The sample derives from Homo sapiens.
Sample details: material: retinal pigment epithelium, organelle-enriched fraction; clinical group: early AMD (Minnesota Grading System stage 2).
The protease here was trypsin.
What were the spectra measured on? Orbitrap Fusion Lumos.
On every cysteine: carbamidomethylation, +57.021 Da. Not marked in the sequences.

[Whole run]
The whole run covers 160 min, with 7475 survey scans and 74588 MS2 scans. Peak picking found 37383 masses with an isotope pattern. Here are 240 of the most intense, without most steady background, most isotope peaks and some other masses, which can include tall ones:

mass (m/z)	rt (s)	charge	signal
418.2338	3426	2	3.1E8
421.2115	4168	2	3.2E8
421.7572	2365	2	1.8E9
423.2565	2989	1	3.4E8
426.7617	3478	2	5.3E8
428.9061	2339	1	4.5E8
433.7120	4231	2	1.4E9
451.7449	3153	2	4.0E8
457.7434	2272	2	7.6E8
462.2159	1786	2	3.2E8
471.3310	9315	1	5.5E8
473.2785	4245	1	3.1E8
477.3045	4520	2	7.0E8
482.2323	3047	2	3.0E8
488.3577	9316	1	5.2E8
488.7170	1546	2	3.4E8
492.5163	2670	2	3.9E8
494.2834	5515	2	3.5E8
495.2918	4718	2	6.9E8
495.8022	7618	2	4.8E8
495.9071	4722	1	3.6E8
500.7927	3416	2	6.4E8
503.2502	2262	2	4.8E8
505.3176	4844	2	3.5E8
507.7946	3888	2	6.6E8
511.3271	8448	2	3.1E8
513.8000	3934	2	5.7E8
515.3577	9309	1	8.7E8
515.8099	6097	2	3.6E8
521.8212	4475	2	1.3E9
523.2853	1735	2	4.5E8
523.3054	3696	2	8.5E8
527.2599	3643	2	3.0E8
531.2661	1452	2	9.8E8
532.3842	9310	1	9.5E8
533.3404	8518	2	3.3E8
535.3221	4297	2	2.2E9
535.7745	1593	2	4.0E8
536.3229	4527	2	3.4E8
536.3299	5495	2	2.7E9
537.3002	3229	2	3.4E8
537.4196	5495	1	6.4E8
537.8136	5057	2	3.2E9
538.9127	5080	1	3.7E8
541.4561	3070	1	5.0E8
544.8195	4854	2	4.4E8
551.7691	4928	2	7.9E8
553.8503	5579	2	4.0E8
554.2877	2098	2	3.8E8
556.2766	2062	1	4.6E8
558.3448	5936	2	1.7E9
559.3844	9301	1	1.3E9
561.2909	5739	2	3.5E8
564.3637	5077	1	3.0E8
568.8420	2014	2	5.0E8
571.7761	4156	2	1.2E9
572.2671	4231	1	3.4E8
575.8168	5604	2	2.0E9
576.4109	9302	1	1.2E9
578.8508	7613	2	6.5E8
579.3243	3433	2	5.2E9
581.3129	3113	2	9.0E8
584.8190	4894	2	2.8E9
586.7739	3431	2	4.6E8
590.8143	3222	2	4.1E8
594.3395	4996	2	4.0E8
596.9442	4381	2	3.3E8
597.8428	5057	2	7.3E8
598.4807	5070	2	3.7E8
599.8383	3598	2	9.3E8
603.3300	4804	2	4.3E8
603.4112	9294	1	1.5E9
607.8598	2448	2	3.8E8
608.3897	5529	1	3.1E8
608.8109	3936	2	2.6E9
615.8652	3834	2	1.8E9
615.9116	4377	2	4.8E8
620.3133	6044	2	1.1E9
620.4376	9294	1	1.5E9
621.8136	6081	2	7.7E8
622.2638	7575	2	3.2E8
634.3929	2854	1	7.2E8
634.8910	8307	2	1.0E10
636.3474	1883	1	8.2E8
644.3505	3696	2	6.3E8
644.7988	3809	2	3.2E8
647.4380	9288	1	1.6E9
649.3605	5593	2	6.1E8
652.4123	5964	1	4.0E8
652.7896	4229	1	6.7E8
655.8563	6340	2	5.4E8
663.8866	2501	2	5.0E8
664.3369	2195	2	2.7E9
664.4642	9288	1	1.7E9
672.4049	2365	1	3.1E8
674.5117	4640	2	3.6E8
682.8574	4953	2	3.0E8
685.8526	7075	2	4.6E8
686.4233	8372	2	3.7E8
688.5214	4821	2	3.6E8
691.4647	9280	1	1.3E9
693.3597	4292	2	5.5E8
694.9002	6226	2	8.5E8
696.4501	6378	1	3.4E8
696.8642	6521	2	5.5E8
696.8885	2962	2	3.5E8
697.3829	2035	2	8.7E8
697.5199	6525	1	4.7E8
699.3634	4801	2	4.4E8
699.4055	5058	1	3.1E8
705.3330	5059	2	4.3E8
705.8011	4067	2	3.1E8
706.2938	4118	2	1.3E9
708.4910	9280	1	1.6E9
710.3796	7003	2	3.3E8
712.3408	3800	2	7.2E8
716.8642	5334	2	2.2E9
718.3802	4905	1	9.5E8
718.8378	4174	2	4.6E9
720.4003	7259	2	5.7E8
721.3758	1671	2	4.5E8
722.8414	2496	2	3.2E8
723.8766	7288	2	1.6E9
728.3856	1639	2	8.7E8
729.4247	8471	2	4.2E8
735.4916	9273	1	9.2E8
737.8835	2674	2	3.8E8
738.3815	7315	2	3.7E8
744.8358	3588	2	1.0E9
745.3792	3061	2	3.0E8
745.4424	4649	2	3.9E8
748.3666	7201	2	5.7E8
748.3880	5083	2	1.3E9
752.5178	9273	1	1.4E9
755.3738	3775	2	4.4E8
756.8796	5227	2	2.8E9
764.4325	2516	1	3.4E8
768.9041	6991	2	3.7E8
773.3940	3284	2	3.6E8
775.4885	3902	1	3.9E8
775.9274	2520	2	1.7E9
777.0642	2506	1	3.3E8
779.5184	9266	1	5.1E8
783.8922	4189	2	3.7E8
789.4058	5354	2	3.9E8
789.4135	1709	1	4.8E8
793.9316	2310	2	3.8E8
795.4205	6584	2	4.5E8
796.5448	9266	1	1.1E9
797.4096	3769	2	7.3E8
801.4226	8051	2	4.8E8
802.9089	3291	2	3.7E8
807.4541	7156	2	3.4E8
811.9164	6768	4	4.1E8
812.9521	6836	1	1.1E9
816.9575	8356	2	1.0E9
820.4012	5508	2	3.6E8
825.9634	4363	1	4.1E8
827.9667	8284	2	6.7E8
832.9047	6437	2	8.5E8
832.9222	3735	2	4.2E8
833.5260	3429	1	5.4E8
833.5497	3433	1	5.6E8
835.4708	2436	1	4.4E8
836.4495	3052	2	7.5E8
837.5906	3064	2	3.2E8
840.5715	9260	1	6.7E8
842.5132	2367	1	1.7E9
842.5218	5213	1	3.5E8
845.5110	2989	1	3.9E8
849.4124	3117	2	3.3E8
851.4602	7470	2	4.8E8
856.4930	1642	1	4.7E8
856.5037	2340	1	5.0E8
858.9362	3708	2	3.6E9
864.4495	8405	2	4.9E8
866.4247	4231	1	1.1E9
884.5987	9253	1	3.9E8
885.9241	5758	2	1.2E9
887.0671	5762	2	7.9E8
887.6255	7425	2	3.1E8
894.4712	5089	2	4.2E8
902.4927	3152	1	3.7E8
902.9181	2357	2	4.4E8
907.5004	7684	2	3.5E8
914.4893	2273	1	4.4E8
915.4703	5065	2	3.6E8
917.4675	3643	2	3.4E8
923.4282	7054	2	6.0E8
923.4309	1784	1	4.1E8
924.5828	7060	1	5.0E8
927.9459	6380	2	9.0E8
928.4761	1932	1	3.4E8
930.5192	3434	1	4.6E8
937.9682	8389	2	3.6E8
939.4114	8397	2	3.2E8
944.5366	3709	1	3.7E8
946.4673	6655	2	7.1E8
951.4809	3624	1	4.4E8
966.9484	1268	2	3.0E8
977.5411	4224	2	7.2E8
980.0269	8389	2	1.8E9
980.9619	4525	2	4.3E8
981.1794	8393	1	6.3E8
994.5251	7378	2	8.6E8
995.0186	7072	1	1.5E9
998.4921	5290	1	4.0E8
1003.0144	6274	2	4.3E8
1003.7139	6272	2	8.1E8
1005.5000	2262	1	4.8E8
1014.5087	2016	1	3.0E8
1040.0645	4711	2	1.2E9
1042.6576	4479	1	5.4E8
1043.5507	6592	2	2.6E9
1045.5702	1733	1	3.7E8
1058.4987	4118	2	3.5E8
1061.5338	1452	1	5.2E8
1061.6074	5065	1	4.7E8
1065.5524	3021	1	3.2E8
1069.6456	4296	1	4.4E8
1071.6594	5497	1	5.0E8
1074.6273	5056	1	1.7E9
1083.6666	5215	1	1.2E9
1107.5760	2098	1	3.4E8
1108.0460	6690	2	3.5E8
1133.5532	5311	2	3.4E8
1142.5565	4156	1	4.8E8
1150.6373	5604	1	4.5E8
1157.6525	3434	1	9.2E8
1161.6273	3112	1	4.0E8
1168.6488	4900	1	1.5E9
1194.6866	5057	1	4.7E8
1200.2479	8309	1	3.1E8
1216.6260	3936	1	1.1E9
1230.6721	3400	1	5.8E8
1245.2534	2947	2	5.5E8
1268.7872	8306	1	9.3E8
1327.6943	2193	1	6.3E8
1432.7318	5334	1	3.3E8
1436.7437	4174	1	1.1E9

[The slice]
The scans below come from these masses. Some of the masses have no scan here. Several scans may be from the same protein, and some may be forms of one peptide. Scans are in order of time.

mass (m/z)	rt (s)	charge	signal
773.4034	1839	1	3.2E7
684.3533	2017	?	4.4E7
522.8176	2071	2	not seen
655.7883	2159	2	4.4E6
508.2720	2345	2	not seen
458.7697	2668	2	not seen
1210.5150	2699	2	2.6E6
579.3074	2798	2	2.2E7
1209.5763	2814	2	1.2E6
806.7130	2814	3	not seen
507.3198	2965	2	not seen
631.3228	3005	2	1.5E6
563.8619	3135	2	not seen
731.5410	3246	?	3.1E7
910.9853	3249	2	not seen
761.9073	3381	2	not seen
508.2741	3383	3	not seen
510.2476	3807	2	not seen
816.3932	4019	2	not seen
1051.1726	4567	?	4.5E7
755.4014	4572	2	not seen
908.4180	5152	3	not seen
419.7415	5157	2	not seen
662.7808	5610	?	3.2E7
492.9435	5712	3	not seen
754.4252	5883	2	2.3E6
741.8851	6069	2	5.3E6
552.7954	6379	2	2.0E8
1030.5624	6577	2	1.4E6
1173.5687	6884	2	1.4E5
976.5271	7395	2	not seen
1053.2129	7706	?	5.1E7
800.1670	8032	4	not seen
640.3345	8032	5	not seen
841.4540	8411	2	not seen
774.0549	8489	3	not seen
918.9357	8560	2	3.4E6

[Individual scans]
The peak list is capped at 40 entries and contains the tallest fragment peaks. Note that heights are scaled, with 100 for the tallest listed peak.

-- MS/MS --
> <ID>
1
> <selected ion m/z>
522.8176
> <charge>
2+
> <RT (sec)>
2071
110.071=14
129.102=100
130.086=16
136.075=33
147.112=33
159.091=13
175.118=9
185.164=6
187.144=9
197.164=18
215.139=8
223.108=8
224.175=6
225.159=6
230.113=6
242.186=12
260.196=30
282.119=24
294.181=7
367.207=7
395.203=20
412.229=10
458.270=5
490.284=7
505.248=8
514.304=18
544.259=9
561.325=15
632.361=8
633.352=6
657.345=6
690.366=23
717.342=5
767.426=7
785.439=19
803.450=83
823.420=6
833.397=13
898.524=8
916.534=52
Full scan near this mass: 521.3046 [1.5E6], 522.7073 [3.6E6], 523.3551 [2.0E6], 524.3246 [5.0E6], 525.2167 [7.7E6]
Suggested sequence: KLLEATELK
Match probability: 99%
Protein: Spectrin alpha chain, non-erythrocytic 1 (SPTAN1, Q13813)
Ion assignments: y1-18 at 129.102 | y1-17 at 130.086 | y1 at 147.112 | b2-18 at 224.175 | b2-17 at 225.159 | b2 at 242.186 | y2 at 260.196 | y4 at 490.284 | precursor-17^2+ at 514.304 | y5 at 561.325 | y6 at 690.366 | b7-18 at 767.426 | b7 at 785.439 | y7 at 803.450 | b8 at 898.524 | y8 at 916.534

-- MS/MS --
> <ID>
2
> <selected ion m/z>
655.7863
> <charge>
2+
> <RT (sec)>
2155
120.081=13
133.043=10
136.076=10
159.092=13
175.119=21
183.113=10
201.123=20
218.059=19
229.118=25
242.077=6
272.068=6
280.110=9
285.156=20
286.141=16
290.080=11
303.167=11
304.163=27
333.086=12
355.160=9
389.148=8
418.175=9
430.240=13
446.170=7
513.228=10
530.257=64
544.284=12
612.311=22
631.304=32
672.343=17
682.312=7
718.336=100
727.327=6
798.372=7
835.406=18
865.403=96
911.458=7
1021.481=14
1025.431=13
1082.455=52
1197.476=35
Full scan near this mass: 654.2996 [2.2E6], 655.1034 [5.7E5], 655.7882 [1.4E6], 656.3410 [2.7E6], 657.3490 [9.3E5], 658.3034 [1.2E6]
Suggested sequence: LDGCFSTPEER
Match probability: 99%
Protein: Alpha-N-acetylgalactosaminidase (NAGA, P17050)
Ion assignments: imm. F at 120.081 | imm. C(cam) at 133.043 | y1 at 175.119 | a2 at 201.123 | internal GC at 218.059 | b2 at 229.118 | b3 at 286.141 | y2 at 304.163 | internal DGC at 333.086 | a4 at 418.175 | b4 at 446.170 | y4 at 530.257 | y5 at 631.304 | y6 at 718.336 | y7 at 865.403 | y8 at 1025.431 | y9 at 1082.455 | y10 at 1197.476

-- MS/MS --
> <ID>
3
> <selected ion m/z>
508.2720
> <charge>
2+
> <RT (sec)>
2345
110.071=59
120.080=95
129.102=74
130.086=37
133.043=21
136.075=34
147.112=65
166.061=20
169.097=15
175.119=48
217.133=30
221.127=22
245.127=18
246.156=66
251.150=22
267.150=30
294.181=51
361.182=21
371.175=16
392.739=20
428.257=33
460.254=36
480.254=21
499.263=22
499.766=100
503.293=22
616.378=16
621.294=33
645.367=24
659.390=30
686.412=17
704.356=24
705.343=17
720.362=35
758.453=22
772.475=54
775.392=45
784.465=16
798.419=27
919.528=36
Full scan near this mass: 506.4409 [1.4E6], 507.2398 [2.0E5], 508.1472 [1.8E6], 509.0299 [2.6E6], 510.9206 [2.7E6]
Suggested sequence: CPLHTIFK
Match probability: 99%
Protein: 6-phosphofructo-2-kinase/fructose-2,6-bisphosphatase 2 (PFKFB2, O60825)
Ion assignments: imm. H at 110.071 | imm. F at 120.080 | y1-18 at 129.102 | y1-17 at 130.086 | a1 at 133.043 | y1 at 147.112 | internal LH at 251.150 | y2 at 294.181 | b3 at 371.175 | y7^2+ at 428.257 | precursor-18^2+ at 499.263 | y5 at 645.367 | b6-18 at 704.356 | y6 at 758.453

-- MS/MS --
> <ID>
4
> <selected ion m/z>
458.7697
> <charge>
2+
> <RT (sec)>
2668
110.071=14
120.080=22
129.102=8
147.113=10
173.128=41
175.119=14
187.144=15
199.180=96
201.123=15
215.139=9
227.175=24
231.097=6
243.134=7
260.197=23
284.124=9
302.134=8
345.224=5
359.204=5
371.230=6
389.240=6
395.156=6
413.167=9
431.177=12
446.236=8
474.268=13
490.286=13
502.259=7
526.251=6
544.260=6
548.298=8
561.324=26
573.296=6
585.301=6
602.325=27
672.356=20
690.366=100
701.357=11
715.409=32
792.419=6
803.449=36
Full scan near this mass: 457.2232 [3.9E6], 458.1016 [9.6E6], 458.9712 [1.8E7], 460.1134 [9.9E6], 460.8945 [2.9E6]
Against scan 1, this peptide measures about 128.10 Da lighter. Shared peaks include scan 1's y1, y2, y4, y5, y6 and y7.
Suggested sequence: LLEATELK
Match probability: 99%
Protein: Spectrin alpha chain, non-erythrocytic 1 (SPTAN1, Q13813)
Ion assignments: y1-18 at 129.102 | y1 at 147.113 | a2 at 199.180 | internal LE-28 at 215.139 | b2 at 227.175 | internal TE at 231.097 | internal LE at 243.134 | y2 at 260.197 | internal EAT-18 at 284.124 | internal EAT at 302.134 | y3-18 at 371.230 | y3 at 389.240 | internal EATE at 431.177 | y4 at 490.286 | y5 at 561.324 | y6-18 at 672.356 | y6 at 690.366 | y7 at 803.449
Looks chimeric with: SIIQEVAR/2 at m/z 458.27, with y1 at 175.119 | b2 at 201.123 | y3 at 345.224 | y4 at 474.268 | y5 at 602.325 | y6 at 715.409

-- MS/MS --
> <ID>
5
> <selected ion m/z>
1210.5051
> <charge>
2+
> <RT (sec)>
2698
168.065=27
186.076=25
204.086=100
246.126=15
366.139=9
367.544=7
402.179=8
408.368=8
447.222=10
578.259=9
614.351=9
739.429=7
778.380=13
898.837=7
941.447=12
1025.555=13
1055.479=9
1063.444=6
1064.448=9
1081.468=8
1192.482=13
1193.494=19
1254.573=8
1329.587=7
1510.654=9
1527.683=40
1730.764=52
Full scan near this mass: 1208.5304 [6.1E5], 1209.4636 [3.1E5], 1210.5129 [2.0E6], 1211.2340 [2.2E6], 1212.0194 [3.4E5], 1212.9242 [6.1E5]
Suggested sequence: CIQAN[+892.3172]YSLMENGK
Match probability: 90%
Protein: Apolipoprotein D (APOD, P05090)
Ion assignments: ox HexNAc-2H2O at 168.065 | ox HexNAc-H2O at 186.076 | ox HexNAc at 204.086 | a2 at 246.126 | ox HexHexNAc at 366.139 | b3 at 402.179 | y4 at 447.222 | y5 at 578.259 | y7 at 778.380 | y8 at 941.447 | y9 at 1055.479 | b9-17 at 1064.448 | b9 at 1081.468 | b10-17 at 1193.494 | y11 at 1254.573 | Y0 at 1527.683 | Y1 at 1730.764

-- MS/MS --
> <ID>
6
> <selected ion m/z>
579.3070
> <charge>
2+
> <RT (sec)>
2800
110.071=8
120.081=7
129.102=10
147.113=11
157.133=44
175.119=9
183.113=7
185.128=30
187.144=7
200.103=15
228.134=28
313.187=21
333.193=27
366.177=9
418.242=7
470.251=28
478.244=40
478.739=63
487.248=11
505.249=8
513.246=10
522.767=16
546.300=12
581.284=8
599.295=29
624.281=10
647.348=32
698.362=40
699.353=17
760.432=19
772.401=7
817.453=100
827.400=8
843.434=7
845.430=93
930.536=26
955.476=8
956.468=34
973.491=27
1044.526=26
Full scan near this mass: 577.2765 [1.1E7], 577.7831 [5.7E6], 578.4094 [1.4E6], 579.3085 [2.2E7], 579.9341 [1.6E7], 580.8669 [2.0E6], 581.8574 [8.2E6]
Suggested sequence: LAQFVEHWK
Match probability: 99%
Protein: Spectrin alpha chain, non-erythrocytic 1 (SPTAN1, Q13813)
Ion assignments: imm. H at 110.071 | imm. F at 120.081 | y1-18 at 129.102 | y1 at 147.113 | a2 at 157.133 | b2 at 185.128 | internal AQ at 200.103 | b3 at 313.187 | y2 at 333.193 | internal VEH at 366.177 | y3 at 470.251 | y7-18^2+ at 478.244 | y7-17^2+ at 478.739 | y7^2+ at 487.248 | internal FVEH at 513.246 | y8^2+ at 522.767 | y4-18 at 581.284 | y4 at 599.295 | y5 at 698.362 | y6 at 845.430 | y7-18 at 955.476 | y7-17 at 956.468 | y7 at 973.491 | y8 at 1044.526
Looks chimeric with: AGVIGLTQTAAR/2 at m/z 579.33, with y1 at 175.119 | b3 at 228.134 | y4 at 418.242 | y5 at 546.300 | y6 at 647.348 | y7 at 760.432 | y8 at 817.453 | y9 at 930.536

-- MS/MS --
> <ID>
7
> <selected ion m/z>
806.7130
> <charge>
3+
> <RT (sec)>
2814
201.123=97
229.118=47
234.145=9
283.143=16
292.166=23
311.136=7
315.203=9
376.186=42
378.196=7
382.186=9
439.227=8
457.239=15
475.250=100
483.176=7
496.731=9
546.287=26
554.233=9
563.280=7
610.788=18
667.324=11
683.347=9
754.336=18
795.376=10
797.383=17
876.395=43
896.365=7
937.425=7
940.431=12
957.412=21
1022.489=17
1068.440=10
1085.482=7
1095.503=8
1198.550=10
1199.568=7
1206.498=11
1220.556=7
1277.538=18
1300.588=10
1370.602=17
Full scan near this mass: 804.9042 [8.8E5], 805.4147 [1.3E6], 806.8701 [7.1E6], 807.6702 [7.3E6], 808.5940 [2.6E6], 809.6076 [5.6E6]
Suggested sequence: DIFYKPFHGDIQCGGHAPGSSK
Match probability: 99%
Protein: Plexin-B2 (PLXNB2, O15031)
Ion assignments: a2 at 201.123 | b2 at 229.118 | y2 at 234.145 | internal FY-28 at 283.143 | internal YK at 292.166 | internal FY at 311.136 | b3 at 376.186 | y4 at 378.196 | internal PFH at 382.186 | y5-18 at 457.239 | y5 at 475.250 | y6 at 546.287 | internal PFHGD at 554.233 | b10^2+ at 610.788 | b11^2+ at 667.324 | y7 at 683.347 | y15^2+ at 754.336 | y9 at 797.383 | y17^2+ at 876.395 | y18^2+ at 940.431 | y10 at 957.412 | y11-17 at 1068.440 | y11 at 1085.482 | y20^2+ at 1095.503 | y12 at 1198.550 | b10 at 1220.556 | y14 at 1370.602

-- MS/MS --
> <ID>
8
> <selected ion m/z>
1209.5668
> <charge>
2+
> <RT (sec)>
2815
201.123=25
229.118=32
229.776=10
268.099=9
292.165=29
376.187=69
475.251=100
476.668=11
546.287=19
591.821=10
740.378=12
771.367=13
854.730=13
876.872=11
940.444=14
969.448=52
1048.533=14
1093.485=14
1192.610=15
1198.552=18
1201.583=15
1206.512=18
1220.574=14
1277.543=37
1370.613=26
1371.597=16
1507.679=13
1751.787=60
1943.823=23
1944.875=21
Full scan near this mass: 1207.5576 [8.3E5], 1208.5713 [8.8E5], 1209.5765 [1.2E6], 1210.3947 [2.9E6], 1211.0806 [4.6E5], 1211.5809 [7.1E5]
Same neutral mass as scan 7, in a different charge state and at about the same time. Recurring here: that scan's b2, b3, b10, y5, y6, y12, y14 and y18^2+.
Suggested sequence: DIFYKPFHGDIQCGGHAPGSSK
Match probability: 90%
Protein: Plexin-B2 (PLXNB2, O15031)
Ion assignments: a2 at 201.123 | b2 at 229.118 | internal YK at 292.165 | b3 at 376.187 | y5 at 475.251 | y6 at 546.287 | y8 at 740.378 | y18^2+ at 940.444 | b8 at 1048.533 | y12 at 1198.552 | b10 at 1220.574 | y14 at 1370.613 | y15 at 1507.679 | y17 at 1751.787

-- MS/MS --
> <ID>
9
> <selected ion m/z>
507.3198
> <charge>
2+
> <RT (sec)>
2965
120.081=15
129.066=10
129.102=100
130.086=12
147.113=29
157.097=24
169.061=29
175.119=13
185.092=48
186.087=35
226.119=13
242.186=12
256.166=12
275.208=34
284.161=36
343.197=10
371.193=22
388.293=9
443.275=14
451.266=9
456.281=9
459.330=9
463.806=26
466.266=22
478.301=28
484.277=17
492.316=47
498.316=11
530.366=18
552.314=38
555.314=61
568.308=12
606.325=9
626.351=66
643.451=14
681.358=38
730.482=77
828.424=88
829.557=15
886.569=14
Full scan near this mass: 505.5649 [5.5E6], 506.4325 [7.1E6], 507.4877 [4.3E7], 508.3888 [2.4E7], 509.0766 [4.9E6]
Suggested sequence: QELALALKK
Match probability: 65%
Other possibilities: QELLAALKK (30%)
Two adjacent residues could be the other way round.
Protein: Transmembrane protein 120A (TMEM120A, Q9BXJ8), if the peptide is right
Ion assignments (best match): y1-18 at 129.102 | y1-17 at 130.086 | y1 at 147.113 | internal ALA at 256.166 | y2 at 275.208 | a3 at 343.197 | b3 at 371.193 | y3 at 388.293 | y4 at 459.330 | precursor-18^2+ at 498.316 | b5 at 555.314 | b6 at 626.351 | y6 at 643.451

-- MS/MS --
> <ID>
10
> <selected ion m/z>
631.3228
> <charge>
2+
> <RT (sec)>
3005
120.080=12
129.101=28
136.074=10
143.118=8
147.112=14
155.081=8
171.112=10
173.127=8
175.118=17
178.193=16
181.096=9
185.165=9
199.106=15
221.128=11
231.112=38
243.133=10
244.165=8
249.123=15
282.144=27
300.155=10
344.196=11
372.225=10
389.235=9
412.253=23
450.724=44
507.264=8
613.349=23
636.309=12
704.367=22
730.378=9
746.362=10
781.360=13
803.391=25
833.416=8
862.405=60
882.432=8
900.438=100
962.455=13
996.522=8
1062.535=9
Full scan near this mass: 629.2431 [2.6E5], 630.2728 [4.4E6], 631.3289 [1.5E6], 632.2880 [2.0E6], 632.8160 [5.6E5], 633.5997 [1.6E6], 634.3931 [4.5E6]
Suggested sequence: FTLPGSGTEGPAK
Match probability: 99%
Protein: Protein rogdi homolog (ROGDI, Q9GZN7)
Ion assignments: imm. F at 120.080 | y1-18 at 129.101 | y1 at 147.112 | internal PG at 155.081 | a2 at 221.128 | b2-18 at 231.112 | b2 at 249.123 | b3-18 at 344.196 | y4 at 372.225 | y10^2+ at 450.724 | y11^2+ at 507.264 | y8 at 746.362 | y9 at 803.391 | y10-18 at 882.432 | y10 at 900.438

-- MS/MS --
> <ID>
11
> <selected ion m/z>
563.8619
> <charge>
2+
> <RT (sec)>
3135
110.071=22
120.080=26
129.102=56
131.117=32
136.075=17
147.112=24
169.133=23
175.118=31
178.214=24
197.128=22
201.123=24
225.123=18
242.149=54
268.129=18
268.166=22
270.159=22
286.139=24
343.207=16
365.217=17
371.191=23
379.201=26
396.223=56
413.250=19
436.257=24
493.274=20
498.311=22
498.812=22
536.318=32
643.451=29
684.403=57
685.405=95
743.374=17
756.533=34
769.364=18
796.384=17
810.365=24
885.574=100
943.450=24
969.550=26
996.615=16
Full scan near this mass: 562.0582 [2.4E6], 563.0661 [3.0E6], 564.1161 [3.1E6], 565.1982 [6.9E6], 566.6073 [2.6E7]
Suggested sequence: LQELALALKK
Match probability: 90%
Protein: Transmembrane protein 120A (TMEM120A, Q9BXJ8)
Ion assignments: y1-18 at 129.102 | y1 at 147.112 | b2-17 at 225.123 | b2 at 242.149 | b3 at 371.191 | y9-18^2+ at 498.311 | y9-17^2+ at 498.812 | y6 at 643.451 | y7 at 756.533 | y8 at 885.574 | y9-17 at 996.615

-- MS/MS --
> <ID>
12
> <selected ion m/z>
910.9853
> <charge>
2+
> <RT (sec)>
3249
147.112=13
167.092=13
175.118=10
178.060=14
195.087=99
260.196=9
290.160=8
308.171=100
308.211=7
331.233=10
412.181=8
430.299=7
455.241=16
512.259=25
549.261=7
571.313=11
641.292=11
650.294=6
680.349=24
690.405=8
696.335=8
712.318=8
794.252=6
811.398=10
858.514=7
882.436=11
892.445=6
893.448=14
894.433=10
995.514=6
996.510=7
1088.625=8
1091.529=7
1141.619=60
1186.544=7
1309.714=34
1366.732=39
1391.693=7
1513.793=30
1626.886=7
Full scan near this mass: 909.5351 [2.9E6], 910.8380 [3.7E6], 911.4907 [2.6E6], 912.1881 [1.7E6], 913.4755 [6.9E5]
Suggested sequence: GHLFGPAPGEQTQAVAIK
Match probability: 99%
Protein: Tyrosine-protein kinase transmembrane receptor ROR2 (ROR2, Q01974)
Ion assignments: y1 at 147.112 | a2 at 167.092 | b2 at 195.087 | y2 at 260.196 | b3-18 at 290.160 | b3 at 308.171 | y3 at 331.233 | internal PGEQ at 412.181 | y4 at 430.299 | b4 at 455.241 | b5 at 512.259 | y11^2+ at 571.313 | internal PGEQTQ at 641.292 | b7 at 680.349 | b14^2+ at 696.335 | y8 at 858.514 | b11 at 1091.529 | y11 at 1141.619 | y13 at 1309.714 | y14 at 1366.732 | y15 at 1513.793 | y16 at 1626.886

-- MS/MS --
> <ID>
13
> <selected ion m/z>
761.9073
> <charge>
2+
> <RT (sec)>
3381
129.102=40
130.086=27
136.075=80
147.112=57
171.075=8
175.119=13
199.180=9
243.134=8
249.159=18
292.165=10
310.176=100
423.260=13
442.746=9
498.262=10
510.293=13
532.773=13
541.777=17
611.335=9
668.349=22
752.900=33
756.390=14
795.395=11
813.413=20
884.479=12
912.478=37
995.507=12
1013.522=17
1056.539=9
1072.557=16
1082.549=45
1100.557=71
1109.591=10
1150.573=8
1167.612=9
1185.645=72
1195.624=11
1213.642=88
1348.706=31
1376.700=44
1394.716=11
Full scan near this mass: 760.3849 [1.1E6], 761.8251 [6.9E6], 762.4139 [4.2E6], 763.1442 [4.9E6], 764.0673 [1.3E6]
Suggested sequence: ELIRDEGVTSLYK
Match probability: 99%
Protein: Mitochondrial carnitine/acylcarnitine carrier protein (SLC25A20, O43772)
Ion assignments: y1-18 at 129.102 | y1-17 at 130.086 | imm. Y at 136.075 | y1 at 147.112 | b2 at 243.134 | y2-18 at 292.165 | y2 at 310.176 | y3 at 423.260 | b9-18^2+ at 498.262 | y4 at 510.293 | b10-18^2+ at 541.777 | y5 at 611.335 | precursor-18^2+ at 752.900 | b6 at 756.390 | b7-18 at 795.395 | b7 at 813.413 | a8 at 884.479 | b8 at 912.478 | b9-18 at 995.507 | b9 at 1013.522 | a10 at 1072.557 | b10-18 at 1082.549 | b10 at 1100.557 | y10-17 at 1150.573 | y10 at 1167.612 | a11 at 1185.645 | b11-18 at 1195.624 | b11 at 1213.642 | a12 at 1348.706 | b12 at 1376.700

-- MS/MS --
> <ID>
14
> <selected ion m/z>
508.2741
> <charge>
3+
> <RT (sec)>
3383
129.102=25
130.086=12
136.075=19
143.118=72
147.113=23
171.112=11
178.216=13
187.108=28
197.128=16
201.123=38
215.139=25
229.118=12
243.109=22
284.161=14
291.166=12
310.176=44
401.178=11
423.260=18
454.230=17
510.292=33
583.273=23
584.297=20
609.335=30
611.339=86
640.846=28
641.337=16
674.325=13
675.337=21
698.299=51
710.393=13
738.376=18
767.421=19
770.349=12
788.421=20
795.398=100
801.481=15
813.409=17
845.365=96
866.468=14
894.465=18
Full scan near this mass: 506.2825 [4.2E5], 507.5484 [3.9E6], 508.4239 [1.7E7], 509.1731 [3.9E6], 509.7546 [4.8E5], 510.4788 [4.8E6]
The same neutral mass as scan 13, at another charge and at about the same time. Recurring here: scan 13's b7, y1, y2, y3, y4 and y5.
Suggested sequence: ELIRDEGVTSLYK
Match probability: 99%
Protein: Mitochondrial carnitine/acylcarnitine carrier protein (SLC25A20, O43772)
Ion assignments: y1-18 at 129.102 | y1-17 at 130.086 | imm. Y at 136.075 | y1 at 147.113 | internal VT at 201.123 | a2 at 215.139 | y2 at 310.176 | internal RDE at 401.178 | y3 at 423.260 | y4 at 510.292 | y10^2+ at 584.297 | b5-18 at 609.335 | y5 at 611.339 | y11^2+ at 640.846 | b6-18 at 738.376 | b7-18 at 795.398 | b7 at 813.409 | b8-18 at 894.465

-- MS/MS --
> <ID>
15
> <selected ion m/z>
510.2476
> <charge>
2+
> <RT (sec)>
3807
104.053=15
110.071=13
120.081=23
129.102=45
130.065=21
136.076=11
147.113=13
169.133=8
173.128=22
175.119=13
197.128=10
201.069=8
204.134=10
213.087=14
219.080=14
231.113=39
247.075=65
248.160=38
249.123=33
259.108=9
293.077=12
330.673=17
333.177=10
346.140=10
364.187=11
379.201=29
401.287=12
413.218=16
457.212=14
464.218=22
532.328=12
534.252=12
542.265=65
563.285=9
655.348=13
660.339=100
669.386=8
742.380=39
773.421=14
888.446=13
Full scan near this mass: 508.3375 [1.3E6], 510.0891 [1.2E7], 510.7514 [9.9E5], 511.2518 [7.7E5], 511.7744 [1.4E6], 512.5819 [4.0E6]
Suggested sequence: MDIPVMEGK
Match probability: 99%
Protein: Putative monooxygenase p33MONOX (KIAA1191, Q96A73)
Ion assignments: imm. M at 104.053 | y1-18 at 129.102 | y1 at 147.113 | y2 at 204.134 | a2 at 219.080 | b2 at 247.075 | y6^2+ at 330.673 | y3 at 333.177 | b4 at 457.212 | y4 at 464.218 | y5 at 563.285 | y6 at 660.339 | y7 at 773.421 | y8 at 888.446

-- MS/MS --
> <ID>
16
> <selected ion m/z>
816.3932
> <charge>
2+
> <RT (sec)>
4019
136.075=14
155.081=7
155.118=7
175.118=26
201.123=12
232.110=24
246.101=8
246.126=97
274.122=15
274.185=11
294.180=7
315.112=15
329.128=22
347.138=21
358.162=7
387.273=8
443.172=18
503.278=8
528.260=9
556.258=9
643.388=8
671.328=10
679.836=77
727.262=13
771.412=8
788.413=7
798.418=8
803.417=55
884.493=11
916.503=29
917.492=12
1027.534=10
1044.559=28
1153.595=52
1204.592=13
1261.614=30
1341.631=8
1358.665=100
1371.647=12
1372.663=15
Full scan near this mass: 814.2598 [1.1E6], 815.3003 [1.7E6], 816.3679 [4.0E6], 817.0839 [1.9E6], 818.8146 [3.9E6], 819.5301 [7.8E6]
Suggested sequence: CLPGCQICQQLVR
Match probability: 99%
Protein: Transient receptor potential cation channel subfamily M member 7 (TRPM7, Q96QT4)
Ion assignments: internal PG at 155.081 | y1 at 175.118 | a2 at 246.126 | b2 at 274.122 | y2 at 274.185 | internal PGC at 315.112 | y3 at 387.273 | internal PGCQ at 443.172 | internal PGCQI at 556.258 | y5 at 643.388 | y11-17^2+ at 671.328 | y11^2+ at 679.836 | y6 at 803.417 | y7 at 916.503 | y8-17 at 1027.534 | y8 at 1044.559 | y9 at 1204.592 | y10 at 1261.614 | y11-17 at 1341.631 | y11 at 1358.665
Looks chimeric with: CVSMPGDISGLQGGPR/2 at m/z 815.89, with b3 at 347.138 | y8 at 771.412 | y9 at 884.493 | y12 at 1153.595

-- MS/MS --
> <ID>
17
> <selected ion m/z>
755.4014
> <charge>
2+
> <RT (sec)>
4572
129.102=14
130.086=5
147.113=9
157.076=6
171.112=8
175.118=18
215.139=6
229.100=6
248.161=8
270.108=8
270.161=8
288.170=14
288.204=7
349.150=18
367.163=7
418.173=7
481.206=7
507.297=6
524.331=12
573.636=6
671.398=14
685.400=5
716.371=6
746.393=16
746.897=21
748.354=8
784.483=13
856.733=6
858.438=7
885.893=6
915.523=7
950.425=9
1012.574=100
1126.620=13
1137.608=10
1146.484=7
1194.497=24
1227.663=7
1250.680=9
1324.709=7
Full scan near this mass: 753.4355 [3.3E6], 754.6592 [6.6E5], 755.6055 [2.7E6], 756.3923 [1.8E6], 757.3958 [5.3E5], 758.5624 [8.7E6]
Suggested sequence: QGPTNPMLFHLVR
Match probability: 99%
Protein: Transient receptor potential cation channel subfamily M member 7 (TRPM7, Q96QT4)
Ion assignments: y1 at 175.118 | internal PM at 229.100 | b4-17 at 367.163 | b5-17 at 481.206 | y4-17 at 507.297 | y4 at 524.331 | y5 at 671.398 | precursor-18^2+ at 746.393 | precursor-17^2+ at 746.897 | y6 at 784.483 | y7 at 915.523 | y8 at 1012.574 | y9 at 1126.620 | y10 at 1227.663 | y11 at 1324.709

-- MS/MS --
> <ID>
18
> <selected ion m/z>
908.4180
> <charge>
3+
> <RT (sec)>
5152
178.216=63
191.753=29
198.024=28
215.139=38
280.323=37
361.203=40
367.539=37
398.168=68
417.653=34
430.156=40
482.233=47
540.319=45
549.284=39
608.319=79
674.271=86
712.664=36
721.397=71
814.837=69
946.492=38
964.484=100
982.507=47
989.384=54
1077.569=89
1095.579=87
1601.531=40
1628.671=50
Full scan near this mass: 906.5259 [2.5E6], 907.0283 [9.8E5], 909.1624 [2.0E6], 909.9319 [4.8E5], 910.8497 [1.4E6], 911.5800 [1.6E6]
Suggested sequence: HGVVNTLSSSLPQGDLESNNPFHCN
Match probability: 90%
Protein: Transient receptor potential cation channel subfamily M member 7 (TRPM7, Q96QT4)
Ion assignments: internal TL at 215.139 | b7^2+ at 361.203 | internal PQGD at 398.168 | y3 at 430.156 | b6 at 608.319 | y5 at 674.271 | b7 at 721.397 | y14^2+ at 814.837 | b10-18 at 964.484 | b10 at 982.507 | y8 at 989.384 | b11-18 at 1077.569 | b11 at 1095.579 | y14 at 1628.671

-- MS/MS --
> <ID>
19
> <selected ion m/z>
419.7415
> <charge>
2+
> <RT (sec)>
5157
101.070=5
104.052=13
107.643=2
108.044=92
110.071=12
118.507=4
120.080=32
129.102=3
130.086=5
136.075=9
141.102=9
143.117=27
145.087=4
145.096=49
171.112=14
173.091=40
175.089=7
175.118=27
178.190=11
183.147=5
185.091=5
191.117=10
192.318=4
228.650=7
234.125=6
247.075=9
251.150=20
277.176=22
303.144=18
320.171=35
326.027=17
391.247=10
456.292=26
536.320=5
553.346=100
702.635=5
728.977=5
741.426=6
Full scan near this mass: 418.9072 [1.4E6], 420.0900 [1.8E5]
Suggested sequence: DGLPALPR
Match probability: 90%
Protein: Isoform 2 of Leukemia inhibitory factor (LIF, P15018-2)
Ion assignments: y1 at 175.118 | y4^2+ at 228.650 | y5^2+ at 277.176 | y4 at 456.292 | y5-17 at 536.320 | y5 at 553.346

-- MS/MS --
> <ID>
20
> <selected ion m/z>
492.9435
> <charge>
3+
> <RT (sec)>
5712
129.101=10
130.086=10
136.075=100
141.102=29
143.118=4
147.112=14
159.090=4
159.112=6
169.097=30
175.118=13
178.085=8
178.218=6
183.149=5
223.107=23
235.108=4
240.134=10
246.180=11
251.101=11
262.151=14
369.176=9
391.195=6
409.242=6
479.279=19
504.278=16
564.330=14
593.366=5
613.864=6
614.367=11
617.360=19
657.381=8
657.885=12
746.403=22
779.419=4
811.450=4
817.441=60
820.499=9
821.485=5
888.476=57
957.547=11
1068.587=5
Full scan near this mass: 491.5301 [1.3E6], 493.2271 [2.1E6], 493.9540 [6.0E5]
Suggested sequence: YSVGIHNLLAYVK
Match probability: 99%
Protein: Antiviral innate immune response effector IFIT1 (IFIT1, P09914)
Ion assignments: y1-18 at 129.101 | y1-17 at 130.086 | imm. Y at 136.075 | y1 at 147.112 | a2 at 223.107 | internal AY at 235.108 | y2 at 246.180 | b2 at 251.101 | y3 at 409.242 | y8^2+ at 479.279 | y10^2+ at 564.330 | y5 at 593.366 | y11^2+ at 613.864 | y12^2+ at 657.381 | y12^2+ isotope at 657.885 | y7 at 820.499 | y8 at 957.547 | b10 at 1068.587

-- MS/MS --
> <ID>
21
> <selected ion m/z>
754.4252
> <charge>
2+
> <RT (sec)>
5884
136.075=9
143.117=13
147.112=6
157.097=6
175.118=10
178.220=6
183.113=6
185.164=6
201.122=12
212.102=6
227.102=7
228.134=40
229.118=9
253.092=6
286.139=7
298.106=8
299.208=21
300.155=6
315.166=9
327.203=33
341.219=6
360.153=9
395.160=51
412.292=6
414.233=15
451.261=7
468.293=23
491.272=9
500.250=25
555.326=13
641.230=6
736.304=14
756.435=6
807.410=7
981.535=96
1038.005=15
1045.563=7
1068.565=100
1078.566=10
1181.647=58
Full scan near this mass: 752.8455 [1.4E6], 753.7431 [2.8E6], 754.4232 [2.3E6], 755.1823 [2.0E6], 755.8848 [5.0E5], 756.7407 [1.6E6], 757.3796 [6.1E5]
Suggested sequence: GGLVISPESLSPPVR
Match probability: 99%
Protein: Acyl-CoA dehydrogenase family member 10 (ACAD10, Q6JQN1)
Ion assignments: y1 at 175.118 | internal IS-18 at 183.113 | internal IS at 201.122 | internal PE at 227.102 | b3 at 228.134 | a4 at 299.208 | b4 at 327.203 | y4-17 at 451.261 | y4 at 468.293 | y9^2+ at 491.272 | y5 at 555.326 | y9 at 981.535 | y10 at 1068.565 | y11 at 1181.647

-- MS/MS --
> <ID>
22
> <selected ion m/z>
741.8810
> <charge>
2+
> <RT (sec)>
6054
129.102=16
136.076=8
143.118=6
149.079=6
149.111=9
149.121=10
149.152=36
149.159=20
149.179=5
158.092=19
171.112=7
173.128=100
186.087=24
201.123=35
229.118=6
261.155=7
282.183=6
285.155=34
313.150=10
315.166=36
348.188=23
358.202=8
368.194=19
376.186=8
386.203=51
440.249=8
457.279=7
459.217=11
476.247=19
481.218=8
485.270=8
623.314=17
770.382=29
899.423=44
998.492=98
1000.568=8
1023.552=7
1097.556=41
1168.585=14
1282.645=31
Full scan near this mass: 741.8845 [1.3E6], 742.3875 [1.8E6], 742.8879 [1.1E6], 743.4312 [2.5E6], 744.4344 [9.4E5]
Suggested sequence: TVNAVVEFFQSNK
Match probability: 99%
Protein: Intermembrane lipid transfer protein VPS13C (VPS13C, Q709C8)
Ion assignments: y1-18 at 129.102 | internal AV-28 at 143.118 | internal NA-28 at 158.092 | internal AV at 171.112 | a2 at 173.128 | internal NA at 186.087 | b2 at 201.123 | internal VE at 229.118 | y2 at 261.155 | internal VNA at 285.155 | b3 at 315.166 | y3 at 348.188 | b4-18 at 368.194 | internal VEF at 376.186 | b4 at 386.203 | a5 at 457.279 | y4-17 at 459.217 | y4 at 476.247 | b5 at 485.270 | y5 at 623.314 | y6 at 770.382 | y7 at 899.423 | y8 at 998.492 | y9 at 1097.556 | y11 at 1282.645

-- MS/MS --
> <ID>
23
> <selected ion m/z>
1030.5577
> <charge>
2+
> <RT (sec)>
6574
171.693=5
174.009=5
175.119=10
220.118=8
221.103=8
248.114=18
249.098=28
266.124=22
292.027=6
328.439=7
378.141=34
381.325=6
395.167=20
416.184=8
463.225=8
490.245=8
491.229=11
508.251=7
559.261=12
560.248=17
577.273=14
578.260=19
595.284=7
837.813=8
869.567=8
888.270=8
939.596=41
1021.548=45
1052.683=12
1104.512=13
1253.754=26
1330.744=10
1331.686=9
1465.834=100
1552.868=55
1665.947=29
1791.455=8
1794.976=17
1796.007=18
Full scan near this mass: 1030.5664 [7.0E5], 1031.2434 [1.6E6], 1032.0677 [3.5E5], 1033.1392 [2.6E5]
Suggested sequence: QHELSPDSNLPVQLLTIR
Match probability: 90%
Protein: E3 ubiquitin-protein ligase TM129 (TMEM129, A0AVI4)
Ion assignments: y1 at 175.119 | b2-18 at 248.114 | b2-17 at 249.098 | b2 at 266.124 | b3-17 at 378.141 | b3 at 395.167 | b4-18 at 490.245 | b4-17 at 491.229 | b4 at 508.251 | b5-18 at 577.273 | b5-17 at 578.260 | b5 at 595.284 | y8 at 939.596 | precursor-18^2+ at 1021.548 | y9 at 1052.683 | y11 at 1253.754 | y13 at 1465.834 | y14 at 1552.868 | y15 at 1665.947

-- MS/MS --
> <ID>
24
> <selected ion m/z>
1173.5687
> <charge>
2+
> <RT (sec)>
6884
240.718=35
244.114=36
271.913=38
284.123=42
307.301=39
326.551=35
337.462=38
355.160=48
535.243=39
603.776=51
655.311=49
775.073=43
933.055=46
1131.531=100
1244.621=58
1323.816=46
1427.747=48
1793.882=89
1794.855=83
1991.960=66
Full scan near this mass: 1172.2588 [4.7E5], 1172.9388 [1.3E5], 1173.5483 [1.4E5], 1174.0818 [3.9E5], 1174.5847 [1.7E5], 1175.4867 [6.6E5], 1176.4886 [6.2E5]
Suggested sequence: APGEPTPASFFIGDQNGDAVLSR
Match probability: 60%
Protein: Centrosomal protein of 170 kDa protein B (CEP170B, Q9Y4F5), if the peptide is right
Ion assignments: internal PGE at 284.123 | b4 at 355.160 | b6-18 at 535.243 | y11 at 1131.531 | y12 at 1244.621 | y17 at 1793.882 | y19 at 1991.960

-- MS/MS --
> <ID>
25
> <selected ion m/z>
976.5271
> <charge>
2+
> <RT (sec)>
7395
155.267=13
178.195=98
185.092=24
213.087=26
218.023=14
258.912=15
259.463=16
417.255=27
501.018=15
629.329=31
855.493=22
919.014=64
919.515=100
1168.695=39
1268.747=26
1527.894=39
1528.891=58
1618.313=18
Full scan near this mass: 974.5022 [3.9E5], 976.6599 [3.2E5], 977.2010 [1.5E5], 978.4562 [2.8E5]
Suggested sequence: DPPDPYVSLLLLPDKNR
Match probability: 90%
Protein: Extended synaptotagmin-1 (ESYT1, Q9BSJ8)
Ion assignments: a2 at 185.092 | b2 at 213.087 | y3 at 417.255 | y5 at 629.329 | y7 at 855.493 | y16^2+ at 919.014 | y16^2+ isotope at 919.515 | y10 at 1168.695 | y13 at 1527.894 | y13 isotope at 1528.891

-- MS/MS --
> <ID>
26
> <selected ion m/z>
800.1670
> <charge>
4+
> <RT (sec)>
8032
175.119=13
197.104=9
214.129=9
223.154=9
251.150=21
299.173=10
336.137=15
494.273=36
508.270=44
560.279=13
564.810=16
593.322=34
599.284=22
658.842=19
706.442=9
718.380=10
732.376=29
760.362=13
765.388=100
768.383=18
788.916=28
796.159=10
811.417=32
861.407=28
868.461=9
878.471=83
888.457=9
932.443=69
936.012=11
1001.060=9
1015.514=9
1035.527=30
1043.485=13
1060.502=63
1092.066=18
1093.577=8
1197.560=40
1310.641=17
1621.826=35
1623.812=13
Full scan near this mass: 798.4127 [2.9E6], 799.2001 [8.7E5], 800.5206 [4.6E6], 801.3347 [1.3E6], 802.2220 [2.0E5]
Suggested sequence: GRPEPLDLHLGMFLPTLLHQATAEQQER
Match probability: 99%
Protein: Isoform 2 of Peroxisomal acyl-coenzyme A oxidase 1 (ACOX1, Q15067-2) (or a close relative)
Ion assignments: y1 at 175.119 | b2-17 at 197.104 | b2 at 214.129 | internal LH-28 at 223.154 | internal LH at 251.150 | internal GMF at 336.137 | b9^2+ at 508.270 | y4 at 560.279 | b10^2+ at 564.810 | b11^2+ at 593.322 | y10^2+ at 599.284 | b12^2+ at 658.842 | b13^2+ at 732.376 | y6 at 760.362 | b7 at 765.388 | b14^2+ at 788.916 | y14^2+ at 811.417 | y7 at 861.407 | b8 at 878.471 | y8 at 932.443 | b18^2+ at 1001.060 | y18^2+ at 1035.527 | y9 at 1060.502 | y19^2+ at 1092.066 | y10 at 1197.560 | y11 at 1310.641 | y14 at 1621.826

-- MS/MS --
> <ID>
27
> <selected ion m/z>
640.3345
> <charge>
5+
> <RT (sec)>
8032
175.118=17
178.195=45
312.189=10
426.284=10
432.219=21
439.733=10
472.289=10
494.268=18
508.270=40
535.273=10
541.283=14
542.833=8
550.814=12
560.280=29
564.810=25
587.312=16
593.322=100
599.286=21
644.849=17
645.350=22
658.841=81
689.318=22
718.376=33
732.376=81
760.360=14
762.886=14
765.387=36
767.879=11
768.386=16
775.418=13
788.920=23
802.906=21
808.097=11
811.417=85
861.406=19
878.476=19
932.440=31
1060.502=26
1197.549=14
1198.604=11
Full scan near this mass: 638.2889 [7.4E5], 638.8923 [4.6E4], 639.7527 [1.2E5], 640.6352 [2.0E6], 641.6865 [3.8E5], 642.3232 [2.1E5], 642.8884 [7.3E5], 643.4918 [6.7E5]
Same neutral mass as scan 26, in a different charge state and at about the same time. Shared peaks include that scan's y4, y6, y7, y8, y9, y10, y10^2+ and y14^2+.
Suggested sequence: GRPEPLDLHLGMFLPTLLHQATAEQQER
Match probability: 99%
Protein: Isoform 2 of Peroxisomal acyl-coenzyme A oxidase 1 (ACOX1, Q15067-2) (or a close relative)
Ion assignments: y1 at 175.118 | internal LPT at 312.189 | y3 at 432.219 | b8^2+ at 439.733 | b9^2+ at 508.270 | y14^3+ at 541.283 | y4 at 560.280 | b10^2+ at 564.810 | b11^2+ at 593.322 | y10^2+ at 599.286 | b12^2+ at 658.841 | y5 at 689.318 | b13^2+ at 732.376 | y6 at 760.360 | y13^2+ at 762.886 | b7 at 765.387 | b14^2+ at 788.920 | y14-17^2+ at 802.906 | y14^2+ at 811.417 | y7 at 861.406 | b8 at 878.476 | y8 at 932.440 | y9 at 1060.502 | y10 at 1197.549

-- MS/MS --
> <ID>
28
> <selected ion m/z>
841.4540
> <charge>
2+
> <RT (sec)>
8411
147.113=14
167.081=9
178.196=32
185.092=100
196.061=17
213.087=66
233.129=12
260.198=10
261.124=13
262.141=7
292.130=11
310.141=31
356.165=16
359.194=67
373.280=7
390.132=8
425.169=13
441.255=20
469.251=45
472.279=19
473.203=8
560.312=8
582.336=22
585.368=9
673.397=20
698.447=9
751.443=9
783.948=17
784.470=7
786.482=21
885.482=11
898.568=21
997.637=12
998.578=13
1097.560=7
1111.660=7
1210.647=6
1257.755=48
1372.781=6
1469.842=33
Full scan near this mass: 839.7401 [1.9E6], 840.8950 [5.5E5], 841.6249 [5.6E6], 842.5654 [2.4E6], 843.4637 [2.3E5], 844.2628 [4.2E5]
Relative to scan 25, the neutral mass is about 270.15 Da lighter. Shared peaks include scan 25's b2. Shifted by that mass, divided by the ion's charge: scan 25's y3 to 147.113 (y1 here), y10 to 898.568 (y8 here), y13 to 1257.755 (y11 here), y16^2+ to 783.948 (y14^2+ here).
Suggested sequence: DPPDPYVSLLLLPDK
Match probability: 99%
Protein: Extended synaptotagmin-1 (ESYT1, Q9BSJ8)
Ion assignments: y1 at 147.113 | a2 at 185.092 | b2 at 213.087 | internal PY-28 at 233.129 | internal PY at 261.124 | y2 at 262.141 | b3-18 at 292.130 | b3 at 310.141 | y3 at 359.194 | b4 at 425.169 | y4 at 472.279 | internal PDPY at 473.203 | internal PYVSL at 560.312 | y5 at 585.368 | internal PYVSLL at 673.397 | y6 at 698.447 | y14^2+ at 783.948 | y8 at 898.568 | y9 at 997.637 | b10 at 1097.560 | b11 at 1210.647 | y11 at 1257.755 | y12 at 1372.781 | y13 at 1469.842

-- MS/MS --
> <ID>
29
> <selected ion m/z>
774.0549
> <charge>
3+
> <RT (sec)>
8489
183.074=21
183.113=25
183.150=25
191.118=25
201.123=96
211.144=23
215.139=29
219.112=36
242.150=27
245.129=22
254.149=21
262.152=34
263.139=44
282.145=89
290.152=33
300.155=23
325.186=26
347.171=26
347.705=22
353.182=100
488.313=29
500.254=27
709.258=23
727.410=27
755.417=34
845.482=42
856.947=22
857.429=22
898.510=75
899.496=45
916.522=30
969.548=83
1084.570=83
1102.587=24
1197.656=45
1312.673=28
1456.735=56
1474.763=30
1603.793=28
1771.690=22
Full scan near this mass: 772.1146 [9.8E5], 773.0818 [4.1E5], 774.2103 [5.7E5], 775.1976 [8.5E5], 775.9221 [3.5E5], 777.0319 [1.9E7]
Suggested sequence: unassigned

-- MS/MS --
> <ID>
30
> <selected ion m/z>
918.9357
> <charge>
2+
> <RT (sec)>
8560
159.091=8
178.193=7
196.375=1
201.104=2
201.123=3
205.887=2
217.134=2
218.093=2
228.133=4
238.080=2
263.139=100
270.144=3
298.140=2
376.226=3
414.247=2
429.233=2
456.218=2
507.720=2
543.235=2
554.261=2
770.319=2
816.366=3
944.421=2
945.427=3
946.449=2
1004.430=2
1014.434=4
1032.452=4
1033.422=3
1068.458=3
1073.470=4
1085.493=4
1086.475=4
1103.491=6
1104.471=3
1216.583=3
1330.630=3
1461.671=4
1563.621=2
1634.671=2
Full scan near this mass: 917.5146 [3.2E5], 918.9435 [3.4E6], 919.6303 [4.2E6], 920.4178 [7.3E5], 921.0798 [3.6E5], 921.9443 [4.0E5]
Suggested sequence: VTDIDNSAESAINMLPF
Match probability: 99%
Protein: Wolframin (WFS1, O76024)
Ion assignments: b2 at 201.123 | y2 at 263.139 | b3-18 at 298.140 | y3 at 376.226 | b4 at 429.233 | b8 at 816.366 | b9 at 945.427 | b10-18 at 1014.434 | b10 at 1032.452 | b11-18 at 1085.493 | b11-17 at 1086.475 | b11 at 1103.491 | b12 at 1216.583 | b13 at 1330.630 | b14 at 1461.671

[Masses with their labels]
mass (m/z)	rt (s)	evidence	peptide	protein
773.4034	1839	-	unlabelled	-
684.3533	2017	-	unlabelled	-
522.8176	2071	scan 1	KLLEATELK	SPTAN1
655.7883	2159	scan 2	LDGCFSTPEER	NAGA
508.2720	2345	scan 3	CPLHTIFK	PFKFB2
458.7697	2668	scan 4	LLEATELK	SPTAN1
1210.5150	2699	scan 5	CIQAN[+892.3172]YSLMENGK	APOD
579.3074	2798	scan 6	LAQFVEHWK	SPTAN1
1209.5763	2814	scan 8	DIFYKPFHGDIQCGGHAPGSSK	PLXNB2
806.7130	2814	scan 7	DIFYKPFHGDIQCGGHAPGSSK	PLXNB2
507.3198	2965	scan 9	QELALALKK (uncertain)	TMEM120A, if the peptide is right
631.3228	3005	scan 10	FTLPGSGTEGPAK	ROGDI
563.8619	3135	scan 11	LQELALALKK	TMEM120A
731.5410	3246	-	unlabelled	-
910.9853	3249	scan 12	GHLFGPAPGEQTQAVAIK	ROR2
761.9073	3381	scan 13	ELIRDEGVTSLYK	SLC25A20
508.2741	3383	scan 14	ELIRDEGVTSLYK	SLC25A20
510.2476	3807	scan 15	MDIPVMEGK	KIAA1191
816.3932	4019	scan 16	CLPGCQICQQLVR	TRPM7
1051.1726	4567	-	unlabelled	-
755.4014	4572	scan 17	QGPTNPMLFHLVR	TRPM7
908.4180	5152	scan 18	HGVVNTLSSSLPQGDLESNNPFHCN	TRPM7
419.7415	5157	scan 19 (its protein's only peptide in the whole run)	DGLPALPR	LIF (rests on one peptide)
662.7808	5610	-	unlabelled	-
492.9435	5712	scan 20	YSVGIHNLLAYVK	IFIT1
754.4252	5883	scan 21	GGLVISPESLSPPVR	ACAD10
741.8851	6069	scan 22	TVNAVVEFFQSNK	VPS13C
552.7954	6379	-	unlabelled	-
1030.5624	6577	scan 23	QHELSPDSNLPVQLLTIR	TMEM129
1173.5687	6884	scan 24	APGEPTPASFFIGDQNGDAVLSR (uncertain)	CEP170B, if the peptide is right
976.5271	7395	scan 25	DPPDPYVSLLLLPDKNR	ESYT1
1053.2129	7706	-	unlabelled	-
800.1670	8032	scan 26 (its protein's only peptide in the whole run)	GRPEPLDLHLGMFLPTLLHQATAEQQER	ACOX1 (or a close relative) (rests on one peptide)
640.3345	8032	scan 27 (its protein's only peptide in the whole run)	GRPEPLDLHLGMFLPTLLHQATAEQQER	ACOX1 (or a close relative) (rests on one peptide)
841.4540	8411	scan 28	DPPDPYVSLLLLPDK	ESYT1
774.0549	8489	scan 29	unlabelled	-
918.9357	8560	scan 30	VTDIDNSAESAINMLPF	WFS1

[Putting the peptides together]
- Scans 1, 4 and 6: 3 peptides of Spectrin alpha chain, non-erythrocytic 1 (SPTAN1, Q13813). These scans cover residues 662-670 and 1845-1853 of its 2472 residues.
- Scans 16, 17 and 18: 3 peptides of Transient receptor potential cation channel subfamily M member 7 (TRPM7, Q96QT4). These scans cover residues 29-41, 482-494 and 1292-1316 of its 1865 residues.
- Scans 25 and 28: 2 peptides of Extended synaptotagmin-1 (ESYT1, Q9BSJ8). These scans cover residues 1004-1020 of its 1104 residues.